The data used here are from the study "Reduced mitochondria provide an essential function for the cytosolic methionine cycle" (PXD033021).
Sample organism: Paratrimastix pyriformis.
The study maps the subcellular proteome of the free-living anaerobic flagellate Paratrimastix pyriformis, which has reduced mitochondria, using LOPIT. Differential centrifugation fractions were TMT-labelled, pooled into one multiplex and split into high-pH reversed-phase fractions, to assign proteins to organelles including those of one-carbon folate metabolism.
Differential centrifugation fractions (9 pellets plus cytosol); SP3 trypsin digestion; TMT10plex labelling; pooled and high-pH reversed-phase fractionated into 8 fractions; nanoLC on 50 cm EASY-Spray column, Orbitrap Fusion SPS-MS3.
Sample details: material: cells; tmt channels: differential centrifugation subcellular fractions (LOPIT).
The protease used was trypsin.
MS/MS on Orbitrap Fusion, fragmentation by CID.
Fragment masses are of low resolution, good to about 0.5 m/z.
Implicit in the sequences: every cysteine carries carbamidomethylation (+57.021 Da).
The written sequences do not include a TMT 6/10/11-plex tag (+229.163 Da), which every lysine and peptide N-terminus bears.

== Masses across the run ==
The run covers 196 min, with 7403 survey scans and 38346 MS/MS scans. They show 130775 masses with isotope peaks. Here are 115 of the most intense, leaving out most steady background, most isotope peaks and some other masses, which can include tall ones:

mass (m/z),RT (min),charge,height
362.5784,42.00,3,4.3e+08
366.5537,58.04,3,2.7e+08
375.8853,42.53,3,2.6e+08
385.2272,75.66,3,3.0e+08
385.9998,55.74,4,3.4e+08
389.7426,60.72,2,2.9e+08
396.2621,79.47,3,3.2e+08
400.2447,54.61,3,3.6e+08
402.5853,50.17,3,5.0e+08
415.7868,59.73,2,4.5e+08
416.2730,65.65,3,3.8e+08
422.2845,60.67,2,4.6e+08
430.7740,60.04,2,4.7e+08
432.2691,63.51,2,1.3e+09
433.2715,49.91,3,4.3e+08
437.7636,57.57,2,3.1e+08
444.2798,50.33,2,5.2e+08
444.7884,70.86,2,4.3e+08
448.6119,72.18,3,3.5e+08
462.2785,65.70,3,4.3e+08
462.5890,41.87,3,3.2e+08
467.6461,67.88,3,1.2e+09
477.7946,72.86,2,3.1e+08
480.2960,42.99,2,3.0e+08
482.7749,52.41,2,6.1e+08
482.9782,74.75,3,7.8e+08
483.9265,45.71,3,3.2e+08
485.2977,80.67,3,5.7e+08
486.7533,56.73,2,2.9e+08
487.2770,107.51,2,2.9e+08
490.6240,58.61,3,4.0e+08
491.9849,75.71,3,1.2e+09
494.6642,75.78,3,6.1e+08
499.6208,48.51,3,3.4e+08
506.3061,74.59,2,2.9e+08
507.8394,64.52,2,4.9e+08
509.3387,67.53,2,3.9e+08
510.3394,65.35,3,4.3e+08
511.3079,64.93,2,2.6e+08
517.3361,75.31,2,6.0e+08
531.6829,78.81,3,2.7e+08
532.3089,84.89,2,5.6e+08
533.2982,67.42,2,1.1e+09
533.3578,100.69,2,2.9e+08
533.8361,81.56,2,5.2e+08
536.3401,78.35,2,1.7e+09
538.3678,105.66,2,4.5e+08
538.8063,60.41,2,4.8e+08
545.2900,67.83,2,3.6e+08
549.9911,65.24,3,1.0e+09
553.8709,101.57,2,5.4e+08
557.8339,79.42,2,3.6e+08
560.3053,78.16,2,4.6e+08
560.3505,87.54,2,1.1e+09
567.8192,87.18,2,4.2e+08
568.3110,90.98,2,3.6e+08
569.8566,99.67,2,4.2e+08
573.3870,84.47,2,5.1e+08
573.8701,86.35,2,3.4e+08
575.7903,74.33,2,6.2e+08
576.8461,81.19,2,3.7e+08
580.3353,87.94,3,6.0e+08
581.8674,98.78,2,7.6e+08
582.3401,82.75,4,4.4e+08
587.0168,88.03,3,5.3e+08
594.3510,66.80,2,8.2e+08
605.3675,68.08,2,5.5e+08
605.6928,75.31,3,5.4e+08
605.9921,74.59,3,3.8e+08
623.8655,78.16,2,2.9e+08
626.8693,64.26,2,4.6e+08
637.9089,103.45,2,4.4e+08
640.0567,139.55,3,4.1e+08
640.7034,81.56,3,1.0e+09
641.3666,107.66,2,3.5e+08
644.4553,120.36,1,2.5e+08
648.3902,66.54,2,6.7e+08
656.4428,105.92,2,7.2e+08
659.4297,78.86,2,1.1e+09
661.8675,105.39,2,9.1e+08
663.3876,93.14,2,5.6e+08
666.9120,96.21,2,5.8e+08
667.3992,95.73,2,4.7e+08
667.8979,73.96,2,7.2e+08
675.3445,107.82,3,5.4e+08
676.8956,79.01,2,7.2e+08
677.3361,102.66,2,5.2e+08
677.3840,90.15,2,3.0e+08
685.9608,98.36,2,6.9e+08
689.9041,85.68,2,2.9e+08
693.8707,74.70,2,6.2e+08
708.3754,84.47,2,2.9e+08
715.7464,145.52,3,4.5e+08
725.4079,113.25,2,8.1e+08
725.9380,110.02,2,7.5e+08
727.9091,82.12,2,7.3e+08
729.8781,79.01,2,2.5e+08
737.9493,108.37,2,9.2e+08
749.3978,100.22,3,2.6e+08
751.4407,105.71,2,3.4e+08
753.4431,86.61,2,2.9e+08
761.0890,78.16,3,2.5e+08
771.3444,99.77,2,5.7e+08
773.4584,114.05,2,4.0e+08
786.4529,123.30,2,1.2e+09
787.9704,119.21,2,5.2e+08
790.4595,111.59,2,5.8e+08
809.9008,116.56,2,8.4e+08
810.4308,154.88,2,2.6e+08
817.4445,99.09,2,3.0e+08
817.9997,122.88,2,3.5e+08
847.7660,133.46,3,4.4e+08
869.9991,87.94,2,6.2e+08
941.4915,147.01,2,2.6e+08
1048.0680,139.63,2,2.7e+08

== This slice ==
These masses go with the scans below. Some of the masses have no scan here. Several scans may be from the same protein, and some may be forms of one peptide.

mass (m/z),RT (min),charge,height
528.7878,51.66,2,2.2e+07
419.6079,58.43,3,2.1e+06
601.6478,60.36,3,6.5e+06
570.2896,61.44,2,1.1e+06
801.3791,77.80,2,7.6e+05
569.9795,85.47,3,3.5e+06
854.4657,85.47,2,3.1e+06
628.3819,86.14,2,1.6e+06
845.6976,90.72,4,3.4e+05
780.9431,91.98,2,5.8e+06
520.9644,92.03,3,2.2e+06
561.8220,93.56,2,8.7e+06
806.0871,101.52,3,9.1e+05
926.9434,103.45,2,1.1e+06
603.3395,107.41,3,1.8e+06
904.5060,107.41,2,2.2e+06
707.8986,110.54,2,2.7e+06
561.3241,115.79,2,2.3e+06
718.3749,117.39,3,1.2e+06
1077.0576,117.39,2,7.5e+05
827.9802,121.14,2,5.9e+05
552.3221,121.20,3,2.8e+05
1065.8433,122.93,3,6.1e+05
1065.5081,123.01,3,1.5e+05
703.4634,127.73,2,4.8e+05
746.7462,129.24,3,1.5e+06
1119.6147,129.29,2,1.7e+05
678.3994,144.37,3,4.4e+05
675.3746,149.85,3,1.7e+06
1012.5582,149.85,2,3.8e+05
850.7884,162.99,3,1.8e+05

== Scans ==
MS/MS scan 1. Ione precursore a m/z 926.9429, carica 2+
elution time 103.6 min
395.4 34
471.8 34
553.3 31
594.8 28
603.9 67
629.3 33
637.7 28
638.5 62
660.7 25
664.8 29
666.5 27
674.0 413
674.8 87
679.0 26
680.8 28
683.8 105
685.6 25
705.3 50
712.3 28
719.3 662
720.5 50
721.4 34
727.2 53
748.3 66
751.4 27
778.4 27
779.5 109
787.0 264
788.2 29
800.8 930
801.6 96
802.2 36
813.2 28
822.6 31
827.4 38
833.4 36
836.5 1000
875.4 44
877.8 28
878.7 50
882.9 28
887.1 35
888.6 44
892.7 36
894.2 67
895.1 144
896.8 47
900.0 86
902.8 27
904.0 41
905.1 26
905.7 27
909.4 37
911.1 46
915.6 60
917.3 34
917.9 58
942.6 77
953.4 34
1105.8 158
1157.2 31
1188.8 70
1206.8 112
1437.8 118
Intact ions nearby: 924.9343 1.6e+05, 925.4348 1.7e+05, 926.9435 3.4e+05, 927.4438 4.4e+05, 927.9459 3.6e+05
Candidate: LHEGIYYTCAYAY - firm
Explained peaks: 629.3 (y5-H2O), 638.5 (a4), 666.5 (b4), 683.8 (b9 2+), 719.3 (b10 2+), 748.3 (y6), 779.5 (b5), 800.8 (b11 2+), 836.5 (b12 2+), 942.6 (b6), 1105.8 (b7), 1188.8 (b8-H2O), 1206.8 (b8), 1437.8 (b10)

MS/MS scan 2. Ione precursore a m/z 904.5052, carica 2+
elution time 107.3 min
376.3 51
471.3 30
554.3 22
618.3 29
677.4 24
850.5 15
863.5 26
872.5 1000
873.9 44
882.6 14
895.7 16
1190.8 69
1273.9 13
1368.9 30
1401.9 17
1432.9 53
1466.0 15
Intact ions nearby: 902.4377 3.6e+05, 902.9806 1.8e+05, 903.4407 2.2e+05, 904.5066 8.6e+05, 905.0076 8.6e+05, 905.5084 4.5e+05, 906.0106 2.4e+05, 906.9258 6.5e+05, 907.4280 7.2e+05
Candidate: IGAM(ox)PTTTIWDK - good
Explained peaks: 376.3 (y1), 471.3 (b3), 618.3 (b4), 677.4 (y3), 1190.8 (y8), 1432.9 (b11)

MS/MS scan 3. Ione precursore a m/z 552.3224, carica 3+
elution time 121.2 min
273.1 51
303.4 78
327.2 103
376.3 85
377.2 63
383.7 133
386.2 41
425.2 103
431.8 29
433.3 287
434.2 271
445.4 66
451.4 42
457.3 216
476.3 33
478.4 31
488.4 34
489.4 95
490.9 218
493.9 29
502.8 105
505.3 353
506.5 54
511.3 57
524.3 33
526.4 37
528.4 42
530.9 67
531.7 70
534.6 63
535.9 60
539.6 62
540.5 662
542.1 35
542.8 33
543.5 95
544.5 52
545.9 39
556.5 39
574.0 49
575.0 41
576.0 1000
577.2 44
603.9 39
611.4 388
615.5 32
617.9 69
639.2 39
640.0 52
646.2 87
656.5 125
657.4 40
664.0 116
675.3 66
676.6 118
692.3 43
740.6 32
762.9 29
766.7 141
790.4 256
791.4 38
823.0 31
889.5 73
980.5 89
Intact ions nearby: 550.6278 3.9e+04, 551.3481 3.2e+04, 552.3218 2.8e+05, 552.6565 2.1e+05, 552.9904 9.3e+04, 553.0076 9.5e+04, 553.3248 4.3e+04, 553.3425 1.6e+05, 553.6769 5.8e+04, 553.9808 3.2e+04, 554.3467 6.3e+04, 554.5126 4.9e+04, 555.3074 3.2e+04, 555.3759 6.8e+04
Candidate: VGAVPLVDVAAMQR - firm
Explained peaks: 327.2 (b5 2+), 386.2 (b2), 433.3 (b7 2+), 445.4 (y8 2+), 457.3 (b3), 490.9 (b8 2+), 505.3 (y4), 506.5 (y4 iso1), 540.5 (b9 2+), 556.5 (b4), 576.0 (b10 2+), 611.4 (b11 2+), 664.0 (y13 2+), 675.3 (y6), 766.7 (b6), 790.4 (y7), 791.4 (y7 iso1), 889.5 (y8), 980.5 (b8)

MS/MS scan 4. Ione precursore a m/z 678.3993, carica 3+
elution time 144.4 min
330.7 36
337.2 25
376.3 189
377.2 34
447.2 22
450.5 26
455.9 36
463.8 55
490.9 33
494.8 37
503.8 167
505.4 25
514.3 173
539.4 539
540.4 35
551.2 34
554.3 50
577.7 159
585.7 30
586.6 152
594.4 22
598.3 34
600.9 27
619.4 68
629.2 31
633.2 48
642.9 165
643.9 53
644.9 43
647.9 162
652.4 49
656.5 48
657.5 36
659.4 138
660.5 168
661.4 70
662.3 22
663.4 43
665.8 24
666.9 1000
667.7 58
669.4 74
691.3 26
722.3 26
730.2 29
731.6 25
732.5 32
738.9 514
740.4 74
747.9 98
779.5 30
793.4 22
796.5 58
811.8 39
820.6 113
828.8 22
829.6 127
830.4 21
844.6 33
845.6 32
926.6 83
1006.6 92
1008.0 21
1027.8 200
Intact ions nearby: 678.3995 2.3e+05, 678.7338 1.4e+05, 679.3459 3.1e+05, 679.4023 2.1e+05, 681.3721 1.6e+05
Candidate: SPALAAWTPLGSLYK - firm
Explained peaks: 376.3 (y1), 377.2 (y1 iso1), 463.8 (b7 2+), 503.8 (y7 2+), 514.3 (b8 2+), 539.4 (y2), 540.4 (y2 iso1), 619.4 (b10 2+), 652.4 (y3), 669.4 (b5), 738.9 (b13-H2O 2+), 747.9 (b13 2+), 779.5 (y5-NH3), 796.5 (y5), 820.6 (b14-H2O 2+), 829.6 (b14 2+), 926.6 (b7), 1006.6 (y7)

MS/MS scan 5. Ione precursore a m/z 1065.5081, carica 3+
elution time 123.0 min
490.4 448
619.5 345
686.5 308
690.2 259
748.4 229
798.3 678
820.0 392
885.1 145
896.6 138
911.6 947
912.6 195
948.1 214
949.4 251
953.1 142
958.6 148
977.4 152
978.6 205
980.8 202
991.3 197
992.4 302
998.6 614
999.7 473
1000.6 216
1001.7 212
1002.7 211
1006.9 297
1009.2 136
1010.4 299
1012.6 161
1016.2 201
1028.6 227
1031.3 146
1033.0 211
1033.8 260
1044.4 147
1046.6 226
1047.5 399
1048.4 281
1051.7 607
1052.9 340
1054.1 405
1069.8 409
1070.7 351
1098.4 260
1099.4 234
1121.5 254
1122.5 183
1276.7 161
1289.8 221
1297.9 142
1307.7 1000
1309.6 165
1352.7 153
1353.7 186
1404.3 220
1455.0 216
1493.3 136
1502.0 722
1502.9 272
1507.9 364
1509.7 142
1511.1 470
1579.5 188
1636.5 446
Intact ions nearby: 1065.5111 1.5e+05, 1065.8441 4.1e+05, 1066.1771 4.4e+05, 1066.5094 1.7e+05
Candidate: APSSILLSAPMSSSEAEGEEDEEETTIR - good
Explained peaks: 490.4 (y4), 619.5 (y5), 748.4 (y6), 798.3 (b6), 911.6 (b7), 912.6 (b7 iso1), 949.4 (y17 2+), 980.8 (b8-H2O), 992.4 (y8), 998.6 (b8), 999.7 (b8 iso1), 1028.6 (b19-H2O 2+), 1051.7 (b9-H2O), 1052.9 (b9-H2O iso1), 1069.8 (b9), 1070.7 (b9 iso1), 1121.5 (y9), 1122.5 (y9 iso1), 1297.9 (b11), 1307.7 (y11), 1502.0 (b27-H2O 2+), 1507.9 (y13), 1511.1 (b27 2+), 1636.5 (y14)

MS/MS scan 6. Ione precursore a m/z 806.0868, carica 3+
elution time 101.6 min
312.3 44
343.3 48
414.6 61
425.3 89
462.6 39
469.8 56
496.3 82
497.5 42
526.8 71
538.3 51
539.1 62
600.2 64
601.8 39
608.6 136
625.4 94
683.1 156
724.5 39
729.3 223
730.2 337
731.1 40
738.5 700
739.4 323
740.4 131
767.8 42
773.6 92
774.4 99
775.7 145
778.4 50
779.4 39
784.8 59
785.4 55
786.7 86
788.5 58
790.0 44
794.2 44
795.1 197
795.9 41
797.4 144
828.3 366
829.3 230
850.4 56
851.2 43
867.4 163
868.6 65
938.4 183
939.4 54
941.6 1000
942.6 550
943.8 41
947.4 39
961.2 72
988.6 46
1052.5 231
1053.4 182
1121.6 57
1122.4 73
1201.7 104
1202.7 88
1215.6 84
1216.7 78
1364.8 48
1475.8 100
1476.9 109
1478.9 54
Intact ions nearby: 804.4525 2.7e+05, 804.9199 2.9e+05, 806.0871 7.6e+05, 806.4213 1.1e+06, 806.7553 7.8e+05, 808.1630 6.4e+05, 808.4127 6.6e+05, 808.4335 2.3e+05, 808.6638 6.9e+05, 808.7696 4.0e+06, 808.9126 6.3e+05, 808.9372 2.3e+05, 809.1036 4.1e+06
Candidate: LQEEVLPYYNAQNEALHR - firm
Explained peaks: 312.3 (y2), 343.3 (b1), 425.3 (y3), 469.8 (y8 2+), 496.3 (y4), 526.8 (y9 2+), 608.6 (y10 2+), 625.4 (y5), 683.1 (b9 2+), 729.3 (b4 or y12-H2O 2+), 738.5 (y12 2+), 739.4 (y6), 740.4 (y6 iso1), 775.7 (b11 2+), 795.1 (y13 2+), 828.3 (b5), 829.3 (b5 iso1), 850.4 (y7-NH3), 867.4 (y7), 868.6 (y7 iso1), 938.4 (y8), 939.4 (y8 iso1), 941.6 (b6), 942.6 (b6 iso1), 961.2 (b14 2+), 1052.5 (y9), 1053.4 (y9 iso1), 1121.6 (b17 2+), 1201.7 (b8), 1202.7 (b8 iso1), 1215.6 (y10), 1216.7 (y10 iso1), 1364.8 (b9), 1475.8 (y12), 1476.9 (y12 iso1), 1478.9 (b10)

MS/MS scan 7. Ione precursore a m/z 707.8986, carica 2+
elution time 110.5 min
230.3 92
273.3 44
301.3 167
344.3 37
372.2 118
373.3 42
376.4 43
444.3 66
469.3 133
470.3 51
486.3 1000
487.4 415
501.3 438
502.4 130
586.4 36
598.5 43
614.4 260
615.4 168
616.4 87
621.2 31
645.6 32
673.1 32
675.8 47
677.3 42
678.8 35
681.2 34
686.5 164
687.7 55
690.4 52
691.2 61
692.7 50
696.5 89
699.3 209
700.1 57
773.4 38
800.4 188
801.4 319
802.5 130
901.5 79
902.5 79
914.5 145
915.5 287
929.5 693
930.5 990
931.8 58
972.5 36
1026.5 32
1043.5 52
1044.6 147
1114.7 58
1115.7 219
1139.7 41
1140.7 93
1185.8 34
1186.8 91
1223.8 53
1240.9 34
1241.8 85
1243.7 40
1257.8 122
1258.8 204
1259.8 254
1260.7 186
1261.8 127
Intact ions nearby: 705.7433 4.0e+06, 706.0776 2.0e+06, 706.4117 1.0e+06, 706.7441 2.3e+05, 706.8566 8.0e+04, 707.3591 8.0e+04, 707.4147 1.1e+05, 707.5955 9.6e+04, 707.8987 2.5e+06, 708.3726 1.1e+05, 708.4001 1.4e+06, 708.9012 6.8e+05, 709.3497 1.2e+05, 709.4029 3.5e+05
Candidate: AAELWEPLTR - firm
Explained peaks: 273.3 (a1), 301.3 (b1), 344.3 (a2), 372.2 (b2), 373.3 (b2 iso1), 469.3 (y4-NH3), 470.3 (y4-NH3 iso1), 486.3 (y4), 487.4 (y4 iso1), 501.3 (b3), 502.4 (b3 iso1), 586.4 (a4), 614.4 (b4), 615.4 (y5), 616.4 (y5 iso1), 800.4 (b5), 801.4 (y6), 802.5 (y6 iso1), 901.5 (a6), 914.5 (y7), 929.5 (b6), 1043.5 (y8), 1114.7 (y9), 1139.7 (b8)

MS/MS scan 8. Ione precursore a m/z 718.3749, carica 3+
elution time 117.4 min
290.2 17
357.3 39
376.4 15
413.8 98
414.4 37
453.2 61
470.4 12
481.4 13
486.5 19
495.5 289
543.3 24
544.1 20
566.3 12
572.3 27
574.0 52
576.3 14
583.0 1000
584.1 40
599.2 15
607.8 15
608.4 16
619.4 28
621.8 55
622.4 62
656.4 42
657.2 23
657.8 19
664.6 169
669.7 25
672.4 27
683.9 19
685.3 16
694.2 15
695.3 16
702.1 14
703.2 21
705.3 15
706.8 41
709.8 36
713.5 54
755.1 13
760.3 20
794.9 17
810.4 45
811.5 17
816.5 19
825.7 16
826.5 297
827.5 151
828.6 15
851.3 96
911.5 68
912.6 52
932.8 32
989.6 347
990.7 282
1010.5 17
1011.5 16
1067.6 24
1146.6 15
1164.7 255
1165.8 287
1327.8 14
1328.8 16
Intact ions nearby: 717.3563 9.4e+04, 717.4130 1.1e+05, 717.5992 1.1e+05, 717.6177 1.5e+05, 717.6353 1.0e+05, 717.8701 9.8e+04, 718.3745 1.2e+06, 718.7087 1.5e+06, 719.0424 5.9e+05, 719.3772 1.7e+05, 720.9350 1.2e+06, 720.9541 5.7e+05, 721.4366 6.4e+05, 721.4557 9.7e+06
Candidate: QQGLGLYPGVTDEIYDR - firm
Explained peaks: 413.8 (b6 2+), 453.2 (y3), 495.5 (b7 2+), 543.3 (b3), 572.3 (b9 2+), 583.0 (y10 2+), 656.4 (b4), 657.2 (b4 iso1), 664.6 (y11 2+), 672.4 (b11 2+), 713.5 (b5), 810.4 (y6), 811.5 (y6 iso1), 826.5 (b6), 827.5 (b6 iso1), 851.3 (b14 2+), 911.5 (y7), 932.8 (b15 2+), 989.6 (b7), 1010.5 (y8), 1067.6 (y9), 1164.7 (y10)

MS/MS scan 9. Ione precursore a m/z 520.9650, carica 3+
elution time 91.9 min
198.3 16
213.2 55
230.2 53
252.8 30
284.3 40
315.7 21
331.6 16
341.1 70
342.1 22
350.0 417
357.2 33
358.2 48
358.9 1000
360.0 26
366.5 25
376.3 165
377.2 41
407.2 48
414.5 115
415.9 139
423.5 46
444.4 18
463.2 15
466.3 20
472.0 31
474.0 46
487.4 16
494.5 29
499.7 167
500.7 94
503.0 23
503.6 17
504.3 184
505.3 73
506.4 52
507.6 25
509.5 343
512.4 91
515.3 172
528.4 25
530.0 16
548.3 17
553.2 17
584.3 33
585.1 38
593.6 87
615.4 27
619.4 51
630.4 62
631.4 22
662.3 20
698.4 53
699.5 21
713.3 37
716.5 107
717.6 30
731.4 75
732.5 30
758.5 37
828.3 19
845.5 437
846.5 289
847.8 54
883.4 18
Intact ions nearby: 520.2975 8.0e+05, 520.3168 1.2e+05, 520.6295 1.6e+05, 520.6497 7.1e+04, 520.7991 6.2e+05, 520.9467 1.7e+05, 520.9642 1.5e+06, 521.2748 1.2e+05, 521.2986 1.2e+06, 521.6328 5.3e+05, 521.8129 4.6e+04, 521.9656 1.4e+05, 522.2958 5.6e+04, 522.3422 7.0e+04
Candidate: LTWTNPDQK - firm
Explained peaks: 358.9 (y4 2+), 376.3 (y1), 377.2 (y1 iso1), 414.5 (b5-H2O 2+), 415.9 (y5 2+), 504.3 (y2), 505.3 (y2 iso1), 515.3 (p-H2O 3+), 593.6 (b8 2+), 619.4 (y3), 630.4 (b3), 631.4 (b3 iso1), 698.4 (y4-H2O), 699.5 (y4-H2O iso1), 716.5 (y4), 717.6 (y4 iso1), 731.4 (b4), 732.5 (b4 iso1), 845.5 (b5), 846.5 (b5 iso1)

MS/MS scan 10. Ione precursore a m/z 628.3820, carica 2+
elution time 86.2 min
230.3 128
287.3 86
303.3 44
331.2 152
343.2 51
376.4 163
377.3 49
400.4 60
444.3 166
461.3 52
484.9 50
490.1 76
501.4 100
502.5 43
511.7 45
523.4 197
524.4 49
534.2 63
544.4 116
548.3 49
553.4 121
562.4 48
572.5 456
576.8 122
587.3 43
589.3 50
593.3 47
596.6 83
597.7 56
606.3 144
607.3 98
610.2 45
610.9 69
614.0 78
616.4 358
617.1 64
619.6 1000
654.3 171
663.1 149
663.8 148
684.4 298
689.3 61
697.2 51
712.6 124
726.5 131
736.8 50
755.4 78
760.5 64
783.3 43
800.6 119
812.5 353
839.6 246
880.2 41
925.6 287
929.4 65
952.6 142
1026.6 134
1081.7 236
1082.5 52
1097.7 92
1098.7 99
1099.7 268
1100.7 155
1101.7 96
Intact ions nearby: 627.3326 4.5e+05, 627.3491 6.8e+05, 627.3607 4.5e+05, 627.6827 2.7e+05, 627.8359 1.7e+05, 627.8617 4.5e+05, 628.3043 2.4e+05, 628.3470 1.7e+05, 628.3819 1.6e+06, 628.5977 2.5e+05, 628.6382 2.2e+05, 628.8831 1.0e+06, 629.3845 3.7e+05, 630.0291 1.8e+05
Candidate: TLGAPGIIER - firm
Explained peaks: 287.3 (y2-NH3), 303.3 (a1), 331.2 (b1), 444.3 (b2), 501.4 (b3), 502.5 (b3 iso1), 544.4 (a4), 572.5 (b4), 587.3 (y5), 619.6 (p-H2O 2+), 684.4 (y6), 726.5 (b6), 755.4 (y7), 812.5 (y8), 839.6 (b7), 925.6 (y9), 952.6 (b8), 1081.7 (b9)

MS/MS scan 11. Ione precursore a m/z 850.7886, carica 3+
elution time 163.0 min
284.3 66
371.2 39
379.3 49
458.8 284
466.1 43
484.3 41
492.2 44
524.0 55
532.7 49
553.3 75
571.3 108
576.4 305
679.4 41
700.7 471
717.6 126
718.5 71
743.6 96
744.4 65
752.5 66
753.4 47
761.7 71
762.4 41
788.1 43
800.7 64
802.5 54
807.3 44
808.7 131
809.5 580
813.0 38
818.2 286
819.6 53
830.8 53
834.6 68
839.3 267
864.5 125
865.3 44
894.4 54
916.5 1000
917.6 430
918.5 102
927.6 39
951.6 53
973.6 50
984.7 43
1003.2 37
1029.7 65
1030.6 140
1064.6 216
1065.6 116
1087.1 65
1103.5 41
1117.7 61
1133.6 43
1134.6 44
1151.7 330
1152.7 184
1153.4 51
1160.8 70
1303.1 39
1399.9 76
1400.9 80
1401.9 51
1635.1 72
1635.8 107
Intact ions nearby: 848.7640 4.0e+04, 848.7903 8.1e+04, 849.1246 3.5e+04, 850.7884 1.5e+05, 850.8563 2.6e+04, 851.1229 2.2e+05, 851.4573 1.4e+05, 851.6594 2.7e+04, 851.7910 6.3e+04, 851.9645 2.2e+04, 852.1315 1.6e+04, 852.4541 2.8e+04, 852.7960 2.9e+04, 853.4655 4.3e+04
Candidate: EVSTAFSLSPGESLPPMVLFGR - firm
Explained peaks: 379.3 (y3), 458.8 (y8 2+), 492.2 (y4), 576.4 (b9 2+), 700.7 (y13 2+), 717.6 (b5), 718.5 (b5 iso1), 743.6 (y14 2+), 752.5 (b13-H2O 2+), 761.7 (b13 2+), 800.7 (y15 2+), 802.5 (y7-NH3), 818.2 (b14 2+), 819.6 (y7), 864.5 (b6), 865.3 (b6 iso1), 916.5 (y8), 951.6 (b7), 1029.7 (y9), 1064.6 (b8), 1065.6 (b8 iso1), 1133.6 (b9-H2O), 1151.7 (b9), 1152.7 (b9 iso1), 1399.9 (y13), 1400.9 (y13 iso1)

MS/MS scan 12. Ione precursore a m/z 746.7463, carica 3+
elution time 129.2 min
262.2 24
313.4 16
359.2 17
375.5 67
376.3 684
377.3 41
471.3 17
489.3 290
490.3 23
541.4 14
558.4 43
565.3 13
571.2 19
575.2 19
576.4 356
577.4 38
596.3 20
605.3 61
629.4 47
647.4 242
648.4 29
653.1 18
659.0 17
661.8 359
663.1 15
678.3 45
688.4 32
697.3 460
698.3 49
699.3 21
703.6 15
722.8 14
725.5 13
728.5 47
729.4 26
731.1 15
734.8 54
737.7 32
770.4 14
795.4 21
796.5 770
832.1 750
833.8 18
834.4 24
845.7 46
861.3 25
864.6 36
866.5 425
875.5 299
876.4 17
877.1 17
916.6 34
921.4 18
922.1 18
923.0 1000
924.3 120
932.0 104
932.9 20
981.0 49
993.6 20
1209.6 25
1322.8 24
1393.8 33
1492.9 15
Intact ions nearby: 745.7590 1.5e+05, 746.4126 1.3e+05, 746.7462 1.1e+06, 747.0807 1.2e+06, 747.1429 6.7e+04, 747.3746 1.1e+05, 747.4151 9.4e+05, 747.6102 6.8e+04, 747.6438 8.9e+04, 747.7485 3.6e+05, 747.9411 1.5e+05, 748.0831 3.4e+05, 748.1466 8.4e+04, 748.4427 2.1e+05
Candidate: DGYLGEGCQIAVVASLK - firm
Explained peaks: 376.3 (y1), 377.3 (y1 iso1), 489.3 (y2), 490.3 (y2 iso1), 558.4 (y3-H2O), 565.3 (b3), 576.4 (y3), 577.4 (y3 iso1), 596.3 (b9-H2O 2+), 605.3 (b9 2+), 629.4 (y4-H2O), 647.4 (y4), 648.4 (y4 iso1), 661.8 (b10 2+), 678.3 (b4), 697.3 (b11 2+), 728.5 (y5-H2O), 796.5 (b13 2+), 832.1 (b14 2+), 845.7 (y6), 864.6 (b6), 866.5 (b15-H2O 2+), 875.5 (b15 2+), 916.6 (y7), 923.0 (b16-H2O 2+), 932.0 (b16 2+), 1209.6 (b9), 1322.8 (b10), 1393.8 (b11)

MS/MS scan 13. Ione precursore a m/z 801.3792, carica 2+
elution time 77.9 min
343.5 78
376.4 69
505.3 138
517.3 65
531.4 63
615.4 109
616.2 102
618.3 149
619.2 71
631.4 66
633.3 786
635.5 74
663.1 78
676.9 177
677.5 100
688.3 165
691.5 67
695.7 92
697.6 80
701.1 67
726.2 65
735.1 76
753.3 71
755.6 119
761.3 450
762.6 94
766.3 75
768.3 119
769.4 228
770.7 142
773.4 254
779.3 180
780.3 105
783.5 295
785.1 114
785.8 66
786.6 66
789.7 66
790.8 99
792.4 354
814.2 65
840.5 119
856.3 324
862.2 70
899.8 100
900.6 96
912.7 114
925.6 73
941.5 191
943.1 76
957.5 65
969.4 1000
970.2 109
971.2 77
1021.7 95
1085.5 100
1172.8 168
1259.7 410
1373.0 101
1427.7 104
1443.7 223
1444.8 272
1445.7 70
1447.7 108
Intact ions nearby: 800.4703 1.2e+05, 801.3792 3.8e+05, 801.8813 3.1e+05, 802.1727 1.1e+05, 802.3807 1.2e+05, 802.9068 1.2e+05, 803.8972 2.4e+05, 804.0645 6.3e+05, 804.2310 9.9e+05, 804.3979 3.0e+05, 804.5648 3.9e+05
Candidate: LSSCYEPMTER - firm
Explained peaks: 343.5 (b1), 517.3 (b3), 615.4 (y5-H2O), 633.3 (y5), 677.5 (b4), 762.6 (y6), 792.4 (p-H2O 2+), 840.5 (b5), 925.6 (y7), 941.5 (a6), 969.4 (b6), 1085.5 (y8), 1259.7 (y10), 1427.7 (b10)

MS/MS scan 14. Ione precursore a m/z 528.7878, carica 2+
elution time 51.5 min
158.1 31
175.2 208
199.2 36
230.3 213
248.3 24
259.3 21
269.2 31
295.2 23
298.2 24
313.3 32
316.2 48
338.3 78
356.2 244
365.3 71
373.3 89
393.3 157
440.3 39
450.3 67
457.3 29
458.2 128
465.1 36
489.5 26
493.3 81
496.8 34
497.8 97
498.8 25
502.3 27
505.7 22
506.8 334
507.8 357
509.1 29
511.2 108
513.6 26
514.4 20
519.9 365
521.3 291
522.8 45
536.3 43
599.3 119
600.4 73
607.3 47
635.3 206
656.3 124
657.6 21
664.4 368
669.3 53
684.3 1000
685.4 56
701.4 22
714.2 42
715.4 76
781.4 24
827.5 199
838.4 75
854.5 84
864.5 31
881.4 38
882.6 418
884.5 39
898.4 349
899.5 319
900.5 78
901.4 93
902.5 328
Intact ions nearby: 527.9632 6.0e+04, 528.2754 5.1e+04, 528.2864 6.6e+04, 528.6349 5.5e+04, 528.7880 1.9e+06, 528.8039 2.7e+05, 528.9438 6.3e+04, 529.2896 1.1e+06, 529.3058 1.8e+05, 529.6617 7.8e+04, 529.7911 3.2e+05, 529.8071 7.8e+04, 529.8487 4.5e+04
Candidate: YGAYPTR - firm
Explained peaks: 158.1 (y1-NH3), 175.2 (y1), 259.3 (y2-NH3), 356.2 (y3-NH3), 365.3 (a1), 373.3 (y3), 393.3 (b1), 450.3 (b2), 493.3 (a3), 519.9 (p-H2O 2+), 521.3 (b3), 536.3 (y4), 607.3 (y5), 664.4 (y6), 684.3 (b4), 685.4 (b4 iso1), 781.4 (b5), 854.5 (a6), 864.5 (b6-H2O), 882.6 (b6)

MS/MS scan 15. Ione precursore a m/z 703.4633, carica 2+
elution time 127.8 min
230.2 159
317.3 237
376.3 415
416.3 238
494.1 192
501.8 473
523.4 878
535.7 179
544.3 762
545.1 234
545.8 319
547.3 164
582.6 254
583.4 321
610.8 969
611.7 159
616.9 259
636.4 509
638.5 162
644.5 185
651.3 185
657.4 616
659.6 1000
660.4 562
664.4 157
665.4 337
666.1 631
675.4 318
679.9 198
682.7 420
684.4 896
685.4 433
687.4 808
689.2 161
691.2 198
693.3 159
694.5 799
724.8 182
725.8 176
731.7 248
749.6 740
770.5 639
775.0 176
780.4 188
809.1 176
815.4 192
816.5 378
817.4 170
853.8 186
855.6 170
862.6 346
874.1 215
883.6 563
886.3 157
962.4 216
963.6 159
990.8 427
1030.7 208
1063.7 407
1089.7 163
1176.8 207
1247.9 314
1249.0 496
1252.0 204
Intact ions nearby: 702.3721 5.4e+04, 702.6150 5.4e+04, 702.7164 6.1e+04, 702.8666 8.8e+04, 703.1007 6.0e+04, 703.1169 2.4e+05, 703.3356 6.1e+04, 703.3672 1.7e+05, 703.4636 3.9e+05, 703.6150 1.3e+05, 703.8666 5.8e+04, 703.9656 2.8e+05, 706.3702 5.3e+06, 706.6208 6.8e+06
Candidate: SVQILLFK - firm
Explained peaks: 317.3 (b1), 376.3 (y1), 416.3 (b2), 523.4 (y2), 544.3 (b3), 545.1 (b3 iso1), 545.8 (y7 2+), 636.4 (y3), 657.4 (b4), 694.5 (p-H2O 2+), 749.6 (y4), 770.5 (b5), 862.6 (y5), 883.6 (b6), 990.8 (y6), 1030.7 (b7), 1089.7 (y7)

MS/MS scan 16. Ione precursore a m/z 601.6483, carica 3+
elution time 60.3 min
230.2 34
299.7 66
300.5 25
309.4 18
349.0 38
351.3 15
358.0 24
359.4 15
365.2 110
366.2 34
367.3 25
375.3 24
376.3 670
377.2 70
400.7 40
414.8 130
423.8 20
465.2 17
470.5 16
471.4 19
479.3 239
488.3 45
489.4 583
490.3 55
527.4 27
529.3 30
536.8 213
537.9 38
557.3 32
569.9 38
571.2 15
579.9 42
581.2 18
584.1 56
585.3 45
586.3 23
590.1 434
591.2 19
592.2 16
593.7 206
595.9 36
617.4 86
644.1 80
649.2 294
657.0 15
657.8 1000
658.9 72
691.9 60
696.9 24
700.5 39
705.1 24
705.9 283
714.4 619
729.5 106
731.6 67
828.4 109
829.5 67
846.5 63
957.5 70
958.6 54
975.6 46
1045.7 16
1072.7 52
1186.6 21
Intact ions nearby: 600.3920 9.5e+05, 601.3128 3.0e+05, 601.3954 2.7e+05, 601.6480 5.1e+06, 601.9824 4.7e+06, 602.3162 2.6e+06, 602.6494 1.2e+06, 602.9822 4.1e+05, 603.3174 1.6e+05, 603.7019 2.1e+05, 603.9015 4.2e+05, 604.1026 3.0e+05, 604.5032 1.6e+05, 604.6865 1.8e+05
Candidate: HCAMVEDNQLK - firm
Explained peaks: 299.7 (b3 2+), 365.2 (b4 2+), 376.3 (y1), 377.2 (y1 iso1), 414.8 (b5 2+ or y5-H2O 2+), 423.8 (y5 2+), 479.3 (b6 2+ or y6-H2O 2+), 488.3 (y6 2+), 489.4 (y2), 490.3 (y2 iso1), 527.4 (b2), 536.8 (b7 2+), 593.7 (b8 2+), 617.4 (y3), 649.2 (b9-H2O 2+ or b9-NH3 2+), 657.8 (b9 2+), 714.4 (b10 2+), 729.5 (b4), 731.6 (y4), 828.4 (b5), 846.5 (y5), 957.5 (b6), 975.6 (y6), 1186.6 (b8)

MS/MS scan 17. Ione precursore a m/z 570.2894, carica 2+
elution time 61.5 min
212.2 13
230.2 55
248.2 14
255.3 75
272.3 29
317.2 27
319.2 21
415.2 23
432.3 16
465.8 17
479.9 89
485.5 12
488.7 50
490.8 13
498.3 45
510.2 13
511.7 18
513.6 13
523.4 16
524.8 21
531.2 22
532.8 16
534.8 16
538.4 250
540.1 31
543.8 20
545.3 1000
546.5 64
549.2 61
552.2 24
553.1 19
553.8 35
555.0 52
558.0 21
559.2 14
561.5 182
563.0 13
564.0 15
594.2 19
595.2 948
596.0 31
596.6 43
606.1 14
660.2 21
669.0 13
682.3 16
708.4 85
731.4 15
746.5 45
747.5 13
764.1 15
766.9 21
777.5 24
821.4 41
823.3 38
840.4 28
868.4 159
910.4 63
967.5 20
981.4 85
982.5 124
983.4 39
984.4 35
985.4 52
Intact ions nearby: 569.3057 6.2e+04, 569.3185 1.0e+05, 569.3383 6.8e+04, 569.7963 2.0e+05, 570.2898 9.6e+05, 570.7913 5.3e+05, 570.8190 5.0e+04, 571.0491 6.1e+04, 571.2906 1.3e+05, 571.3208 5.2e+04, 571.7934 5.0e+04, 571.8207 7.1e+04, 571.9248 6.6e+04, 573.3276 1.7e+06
Candidate: SYDICPR - firm
Explained peaks: 255.3 (y2-NH3), 272.3 (y2), 317.2 (b1), 415.2 (y3-NH3), 479.9 (b2), 545.3 (y4), 561.5 (p-H2O 2+), 595.2 (b3), 660.2 (y5), 708.4 (b4), 823.3 (y6), 840.4 (a5), 868.4 (b5)

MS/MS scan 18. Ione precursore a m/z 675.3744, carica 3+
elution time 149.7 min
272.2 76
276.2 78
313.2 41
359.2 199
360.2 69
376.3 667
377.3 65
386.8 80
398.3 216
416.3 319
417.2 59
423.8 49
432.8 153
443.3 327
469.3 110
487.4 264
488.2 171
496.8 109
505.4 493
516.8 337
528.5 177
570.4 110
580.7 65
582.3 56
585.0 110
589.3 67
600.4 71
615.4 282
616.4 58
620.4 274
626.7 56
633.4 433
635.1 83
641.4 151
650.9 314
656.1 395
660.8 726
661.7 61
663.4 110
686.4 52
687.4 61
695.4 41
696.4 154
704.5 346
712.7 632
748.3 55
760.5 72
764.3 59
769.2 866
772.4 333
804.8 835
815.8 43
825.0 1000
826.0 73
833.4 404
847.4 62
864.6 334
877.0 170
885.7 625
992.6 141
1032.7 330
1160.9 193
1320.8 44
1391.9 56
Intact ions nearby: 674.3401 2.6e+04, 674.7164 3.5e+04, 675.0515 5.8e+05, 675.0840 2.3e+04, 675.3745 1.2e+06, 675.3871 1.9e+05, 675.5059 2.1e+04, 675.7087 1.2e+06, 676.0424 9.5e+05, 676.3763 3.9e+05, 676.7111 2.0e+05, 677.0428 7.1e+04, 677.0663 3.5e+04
Candidate: NALLMLFQCAQEK - firm
Explained peaks: 359.2 (y1-NH3), 360.2 (y1-NH3 iso1), 376.3 (y1), 377.3 (y1 iso1), 398.3 (b2-NH3), 432.8 (y5 2+), 443.3 (b6 2+), 487.4 (y2-H2O), 496.8 (y6 2+), 505.4 (y2), 516.8 (b7 2+), 528.5 (b3), 570.4 (y7 2+), 615.4 (y3-H2O), 633.4 (y3), 641.4 (b4), 660.8 (b9 2+), 686.4 (y4-H2O), 696.4 (b10 2+), 704.5 (y4), 760.5 (b11 2+), 772.4 (b5), 825.0 (b12 2+), 864.6 (y5), 885.7 (b6), 992.6 (y6), 1032.7 (b7), 1160.9 (b8), 1320.8 (b9), 1391.9 (b10)

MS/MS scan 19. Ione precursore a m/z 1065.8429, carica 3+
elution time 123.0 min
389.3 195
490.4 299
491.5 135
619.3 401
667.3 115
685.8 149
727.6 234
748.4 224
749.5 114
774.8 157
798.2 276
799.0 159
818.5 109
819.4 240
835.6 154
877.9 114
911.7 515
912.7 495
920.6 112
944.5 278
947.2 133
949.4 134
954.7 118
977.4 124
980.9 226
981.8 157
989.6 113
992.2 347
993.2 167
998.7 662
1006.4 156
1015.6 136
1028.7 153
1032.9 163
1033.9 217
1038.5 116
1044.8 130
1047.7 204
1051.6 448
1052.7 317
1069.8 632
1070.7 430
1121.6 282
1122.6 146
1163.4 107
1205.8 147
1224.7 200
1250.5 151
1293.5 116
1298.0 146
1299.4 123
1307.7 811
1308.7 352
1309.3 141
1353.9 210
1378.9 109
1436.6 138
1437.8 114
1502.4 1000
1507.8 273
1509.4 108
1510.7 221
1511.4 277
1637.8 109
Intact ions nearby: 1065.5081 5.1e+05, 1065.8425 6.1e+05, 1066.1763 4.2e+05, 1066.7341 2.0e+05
Candidate: APSSILLSAPMSSSEAEGEEDEEETTIR picked at isotope +1 - firm
Explained peaks: 389.3 (y3), 490.4 (y4), 619.3 (y5), 748.4 (y6), 749.5 (y6 iso1), 835.6 (b15-H2O 2+), 911.7 (b7), 944.5 (b17 2+), 949.4 (y17 2+), 992.2 (y8), 993.2 (y8 iso1), 998.7 (b8), 1028.7 (b19-H2O 2+), 1051.6 (b9-H2O), 1052.7 (b9-H2O iso1), 1069.8 (b9), 1070.7 (b9 iso1), 1121.6 (y9), 1122.6 (y9 iso1), 1250.5 (y10), 1307.7 (y11), 1308.7 (y11 iso1), 1436.6 (y12), 1507.8 (y13), 1510.7 (b27 2+)

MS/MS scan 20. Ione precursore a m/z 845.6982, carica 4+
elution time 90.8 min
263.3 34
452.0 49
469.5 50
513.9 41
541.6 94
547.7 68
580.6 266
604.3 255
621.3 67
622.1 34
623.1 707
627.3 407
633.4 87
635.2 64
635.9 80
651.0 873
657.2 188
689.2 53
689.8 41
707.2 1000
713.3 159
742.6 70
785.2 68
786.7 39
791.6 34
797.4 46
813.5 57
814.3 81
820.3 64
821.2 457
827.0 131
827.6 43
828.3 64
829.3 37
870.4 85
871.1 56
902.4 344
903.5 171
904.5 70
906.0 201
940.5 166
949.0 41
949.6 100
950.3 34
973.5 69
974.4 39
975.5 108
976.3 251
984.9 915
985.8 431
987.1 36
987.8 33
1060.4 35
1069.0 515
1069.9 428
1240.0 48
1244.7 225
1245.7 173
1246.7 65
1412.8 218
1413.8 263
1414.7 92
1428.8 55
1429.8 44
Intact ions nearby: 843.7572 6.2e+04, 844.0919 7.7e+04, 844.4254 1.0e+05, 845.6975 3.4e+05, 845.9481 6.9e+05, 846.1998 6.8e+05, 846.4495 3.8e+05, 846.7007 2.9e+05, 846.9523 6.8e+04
Candidate: ALQLQTAASRPTTAVASAPAPSSAPSADEVER - good
Explained peaks: 452.0 (y8 2+), 623.1 (y12 2+), 707.2 (y14 2+), 742.6 (y15 2+), 785.2 (b13 2+), 870.4 (b15 2+), 871.1 (y18 2+), 902.4 (y8), 903.5 (y8 iso1), 940.5 (b17-H2O 2+ or b17-NH3 2+), 973.5 (y9), 974.4 (y9 iso1), 975.5 (b18-H2O 2+), 984.9 (b18 2+), 1069.0 (b20 2+), 1244.7 (y12), 1245.7 (y12 iso1), 1412.8 (y14)

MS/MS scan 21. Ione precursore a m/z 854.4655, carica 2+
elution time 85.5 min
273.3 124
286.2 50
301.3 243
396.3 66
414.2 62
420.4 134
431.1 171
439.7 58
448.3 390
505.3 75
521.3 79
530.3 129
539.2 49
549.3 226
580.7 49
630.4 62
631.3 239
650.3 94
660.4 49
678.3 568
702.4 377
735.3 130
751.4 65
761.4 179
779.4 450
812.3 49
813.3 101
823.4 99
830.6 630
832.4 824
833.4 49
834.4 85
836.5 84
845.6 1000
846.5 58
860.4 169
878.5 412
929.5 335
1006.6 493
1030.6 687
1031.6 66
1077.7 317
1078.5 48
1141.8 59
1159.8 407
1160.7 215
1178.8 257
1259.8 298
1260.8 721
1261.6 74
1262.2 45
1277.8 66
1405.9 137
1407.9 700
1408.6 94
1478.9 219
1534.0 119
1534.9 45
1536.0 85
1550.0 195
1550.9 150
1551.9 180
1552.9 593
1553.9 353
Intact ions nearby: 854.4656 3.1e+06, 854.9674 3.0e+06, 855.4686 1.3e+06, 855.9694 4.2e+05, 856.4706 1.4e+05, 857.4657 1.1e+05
Candidate: AFTETVQATVQQR - firm
Explained peaks: 273.3 (a1), 286.2 (y2-NH3), 301.3 (b1), 414.2 (y3-NH3), 420.4 (a2), 431.1 (y3), 448.3 (b2), 521.3 (a3), 530.3 (y4), 549.3 (b3), 580.7 (y10 2+), 631.3 (y5), 650.3 (a4), 660.4 (b4-H2O), 678.3 (b4), 702.4 (y6), 751.4 (a5), 761.4 (b5-H2O), 779.4 (b5), 812.3 (y7-H2O), 830.6 (y7), 845.6 (p-H2O 2+), 860.4 (b6-H2O), 878.5 (b6), 929.5 (y8), 1006.6 (b7), 1030.6 (y9), 1031.6 (y9 iso1), 1077.7 (b8), 1078.5 (b8 iso1), 1141.8 (y10-H2O), 1159.8 (y10), 1178.8 (b9), 1259.8 (b10-H2O), 1260.8 (y11), 1277.8 (b10), 1405.9 (b11), 1407.9 (y12), 1534.0 (b12), 1534.9 (b12 iso1)

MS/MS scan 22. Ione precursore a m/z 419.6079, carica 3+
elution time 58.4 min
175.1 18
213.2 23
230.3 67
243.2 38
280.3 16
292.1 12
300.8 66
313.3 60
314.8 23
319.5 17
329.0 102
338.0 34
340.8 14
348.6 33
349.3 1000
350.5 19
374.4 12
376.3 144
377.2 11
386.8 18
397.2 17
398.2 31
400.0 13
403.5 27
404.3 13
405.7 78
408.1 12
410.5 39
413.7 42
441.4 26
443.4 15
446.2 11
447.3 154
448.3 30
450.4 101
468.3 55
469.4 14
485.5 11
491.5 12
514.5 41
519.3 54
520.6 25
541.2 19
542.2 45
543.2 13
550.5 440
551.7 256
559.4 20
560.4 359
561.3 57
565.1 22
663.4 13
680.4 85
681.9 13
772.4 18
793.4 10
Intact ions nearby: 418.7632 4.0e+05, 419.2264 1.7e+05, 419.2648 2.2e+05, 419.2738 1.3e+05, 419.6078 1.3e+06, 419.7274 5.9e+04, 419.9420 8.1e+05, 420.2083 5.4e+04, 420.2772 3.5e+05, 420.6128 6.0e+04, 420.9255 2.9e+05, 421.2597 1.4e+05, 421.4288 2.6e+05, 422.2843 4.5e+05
Candidate: VRPDLAK - firm
Explained peaks: 243.2 (b2 2+), 329.0 (b1 or y4-H2O 2+), 349.3 (b4 2+), 376.3 (y1), 377.2 (y1 iso1), 405.7 (b5 2+), 413.7 (p-H2O 3+), 441.4 (b6 2+), 447.3 (y2), 448.3 (y2 iso1), 468.3 (b2-NH3), 469.4 (b2-NH3 iso1), 560.4 (y3), 561.3 (y3 iso1), 680.4 (b4-NH3)

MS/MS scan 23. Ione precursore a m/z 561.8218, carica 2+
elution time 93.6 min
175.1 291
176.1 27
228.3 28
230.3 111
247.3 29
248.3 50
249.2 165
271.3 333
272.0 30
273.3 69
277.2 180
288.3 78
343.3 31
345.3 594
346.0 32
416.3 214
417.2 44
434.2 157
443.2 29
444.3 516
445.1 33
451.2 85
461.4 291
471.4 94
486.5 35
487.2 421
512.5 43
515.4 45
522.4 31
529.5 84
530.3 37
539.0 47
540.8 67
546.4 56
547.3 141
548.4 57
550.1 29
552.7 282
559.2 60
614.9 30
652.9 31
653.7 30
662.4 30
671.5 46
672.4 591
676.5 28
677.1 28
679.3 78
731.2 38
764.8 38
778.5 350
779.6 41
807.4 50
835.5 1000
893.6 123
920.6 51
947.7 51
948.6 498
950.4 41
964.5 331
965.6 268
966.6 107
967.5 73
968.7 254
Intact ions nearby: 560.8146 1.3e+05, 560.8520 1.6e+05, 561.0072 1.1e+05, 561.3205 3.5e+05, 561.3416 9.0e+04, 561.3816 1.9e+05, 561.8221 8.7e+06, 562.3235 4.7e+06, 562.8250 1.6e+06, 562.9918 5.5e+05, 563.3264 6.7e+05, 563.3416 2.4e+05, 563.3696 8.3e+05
Candidate: DVDLYLR - firm
Explained peaks: 175.1 (y1), 288.3 (y2), 345.3 (b1), 416.3 (a2), 434.2 (y3-NH3), 444.3 (b2), 451.2 (y3), 546.4 (y4-H2O), 547.3 (y4-NH3), 548.4 (y4-NH3 iso1), 552.7 (p-H2O 2+), 559.2 (b3), 662.4 (y5-NH3), 672.4 (b4), 679.3 (y5), 778.5 (y6), 779.6 (y6 iso1), 835.5 (b5), 920.6 (a6), 948.6 (b6)

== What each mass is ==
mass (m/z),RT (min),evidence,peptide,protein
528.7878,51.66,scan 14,YGAYPTR,EGF-like domain-containing protein (A0ABQ8UMT4)
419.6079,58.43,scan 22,VRPDLAK,Sel1 repeat family protein (A0ABQ8UR09)
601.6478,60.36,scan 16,HCAMVEDNQLK,Coatomer subunit beta (A0ABQ8US33)
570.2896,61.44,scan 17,SYDICPR,Histidine-type phosphatase (A0ABQ8UYQ0)
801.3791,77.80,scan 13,LSSCYEPMTER,TBC1 domain family member 31 (A0ABQ8UQ72)
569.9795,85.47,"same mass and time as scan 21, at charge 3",AFTETVQATVQQR,Coatomer subunit beta (A0ABQ8US33)
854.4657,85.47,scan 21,AFTETVQATVQQR,Coatomer subunit beta (A0ABQ8US33)
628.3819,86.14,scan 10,TLGAPGIIER,Sel1 repeat family protein (A0ABQ8UR09)
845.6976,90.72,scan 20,ALQLQTAASRPTTAVASAPAPSSAPSADEVER,Coatomer subunit beta (A0ABQ8US33)
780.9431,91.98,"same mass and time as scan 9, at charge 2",LTWTNPDQK,EGF-like domain-containing protein (A0ABQ8UMT4)
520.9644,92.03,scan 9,LTWTNPDQK,EGF-like domain-containing protein (A0ABQ8UMT4)
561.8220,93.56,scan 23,DVDLYLR,EGF-like domain-containing protein (A0ABQ8UMT4)
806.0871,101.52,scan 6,LQEEVLPYYNAQNEALHR,TBC1 domain family member 31 (A0ABQ8UQ72)
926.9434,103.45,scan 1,LHEGIYYTCAYAY,EGF-like domain-containing protein (A0ABQ8UMT4)
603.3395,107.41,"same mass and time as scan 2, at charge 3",IGAM(ox)PTTTIWDK,EGF-like domain-containing protein (A0ABQ8UMT4)
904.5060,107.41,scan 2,IGAM(ox)PTTTIWDK,EGF-like domain-containing protein (A0ABQ8UMT4)
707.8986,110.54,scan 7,AAELWEPLTR,Sel1 repeat family protein (A0ABQ8UR09)
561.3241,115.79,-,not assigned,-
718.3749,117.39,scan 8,QQGLGLYPGVTDEIYDR,Histidine-type phosphatase (A0ABQ8UYQ0)
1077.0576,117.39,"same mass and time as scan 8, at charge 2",QQGLGLYPGVTDEIYDR,Histidine-type phosphatase (A0ABQ8UYQ0)
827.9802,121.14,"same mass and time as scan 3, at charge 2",VGAVPLVDVAAMQR,TBC1 domain family member 31 (A0ABQ8UQ72)
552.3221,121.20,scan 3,VGAVPLVDVAAMQR,TBC1 domain family member 31 (A0ABQ8UQ72)
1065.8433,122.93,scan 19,APSSILLSAPMSSSEAEGEEDEEETTIR picked at isotope +1,TBC1 domain family member 31 (A0ABQ8UQ72)
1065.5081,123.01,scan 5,APSSILLSAPMSSSEAEGEEDEEETTIR,TBC1 domain family member 31 (A0ABQ8UQ72)
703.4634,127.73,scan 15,SVQILLFK,TBC1 domain family member 31 (A0ABQ8UQ72)
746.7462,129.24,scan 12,DGYLGEGCQIAVVASLK,EGF-like domain-containing protein (A0ABQ8UMT4)
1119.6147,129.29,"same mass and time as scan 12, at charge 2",DGYLGEGCQIAVVASLK,EGF-like domain-containing protein (A0ABQ8UMT4)
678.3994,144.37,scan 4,SPALAAWTPLGSLYK,Uncharacterized protein (A0ABQ8U614)
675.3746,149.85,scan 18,NALLMLFQCAQEK,Coatomer subunit beta (A0ABQ8US33)
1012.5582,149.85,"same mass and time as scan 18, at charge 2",NALLMLFQCAQEK,Coatomer subunit beta (A0ABQ8US33)
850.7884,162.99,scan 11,EVSTAFSLSPGESLPPMVLFGR,Uncharacterized protein (A0ABQ8U614)

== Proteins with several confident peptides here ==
- Scans 1, 2, 9, 12, 14 and 23: 6 peptides of EGF-like domain-containing protein (PAPYR_5068, A0ABQ8UMT4). These scans cover residues 109-120, 337-345, 354-360, 437-453, 495-501 and 531-543 of its 852 residues.
- Scans 3, 5, 6, 13, 15 and 19: 5 peptides of TBC1 domain family member 31 (PAPYR_2351, A0ABQ8UQ72). These scans cover residues 4357-4370, 4517-4542, 5011-5021 and 5065-5092 of its 5430 residues.
- Scans 4 and 11: 2 peptides of Uncharacterized protein (PAPYR_10404, A0ABQ8U614). These scans cover residues 60-74 and 109-130 of its 579 residues.
- Scans 7, 10 and 22: 3 peptides of Sel1 repeat family protein (PAPYR_2191, A0ABQ8UR09). These scans cover residues 209-215, 254-263 and 381-390 of its 429 residues.
- Scans 8 and 17: 2 peptides of Histidine-type phosphatase (PAPYR_704, A0ABQ8UYQ0). These scans cover residues 143-149 and 205-221 of its 335 residues.
- Scans 16, 18, 20 and 21: 4 peptides of Coatomer subunit beta (PAPYR_2611, A0ABQ8US33). These scans cover residues 50-60, 177-189, 357-388 and 672-684 of its 1014 residues.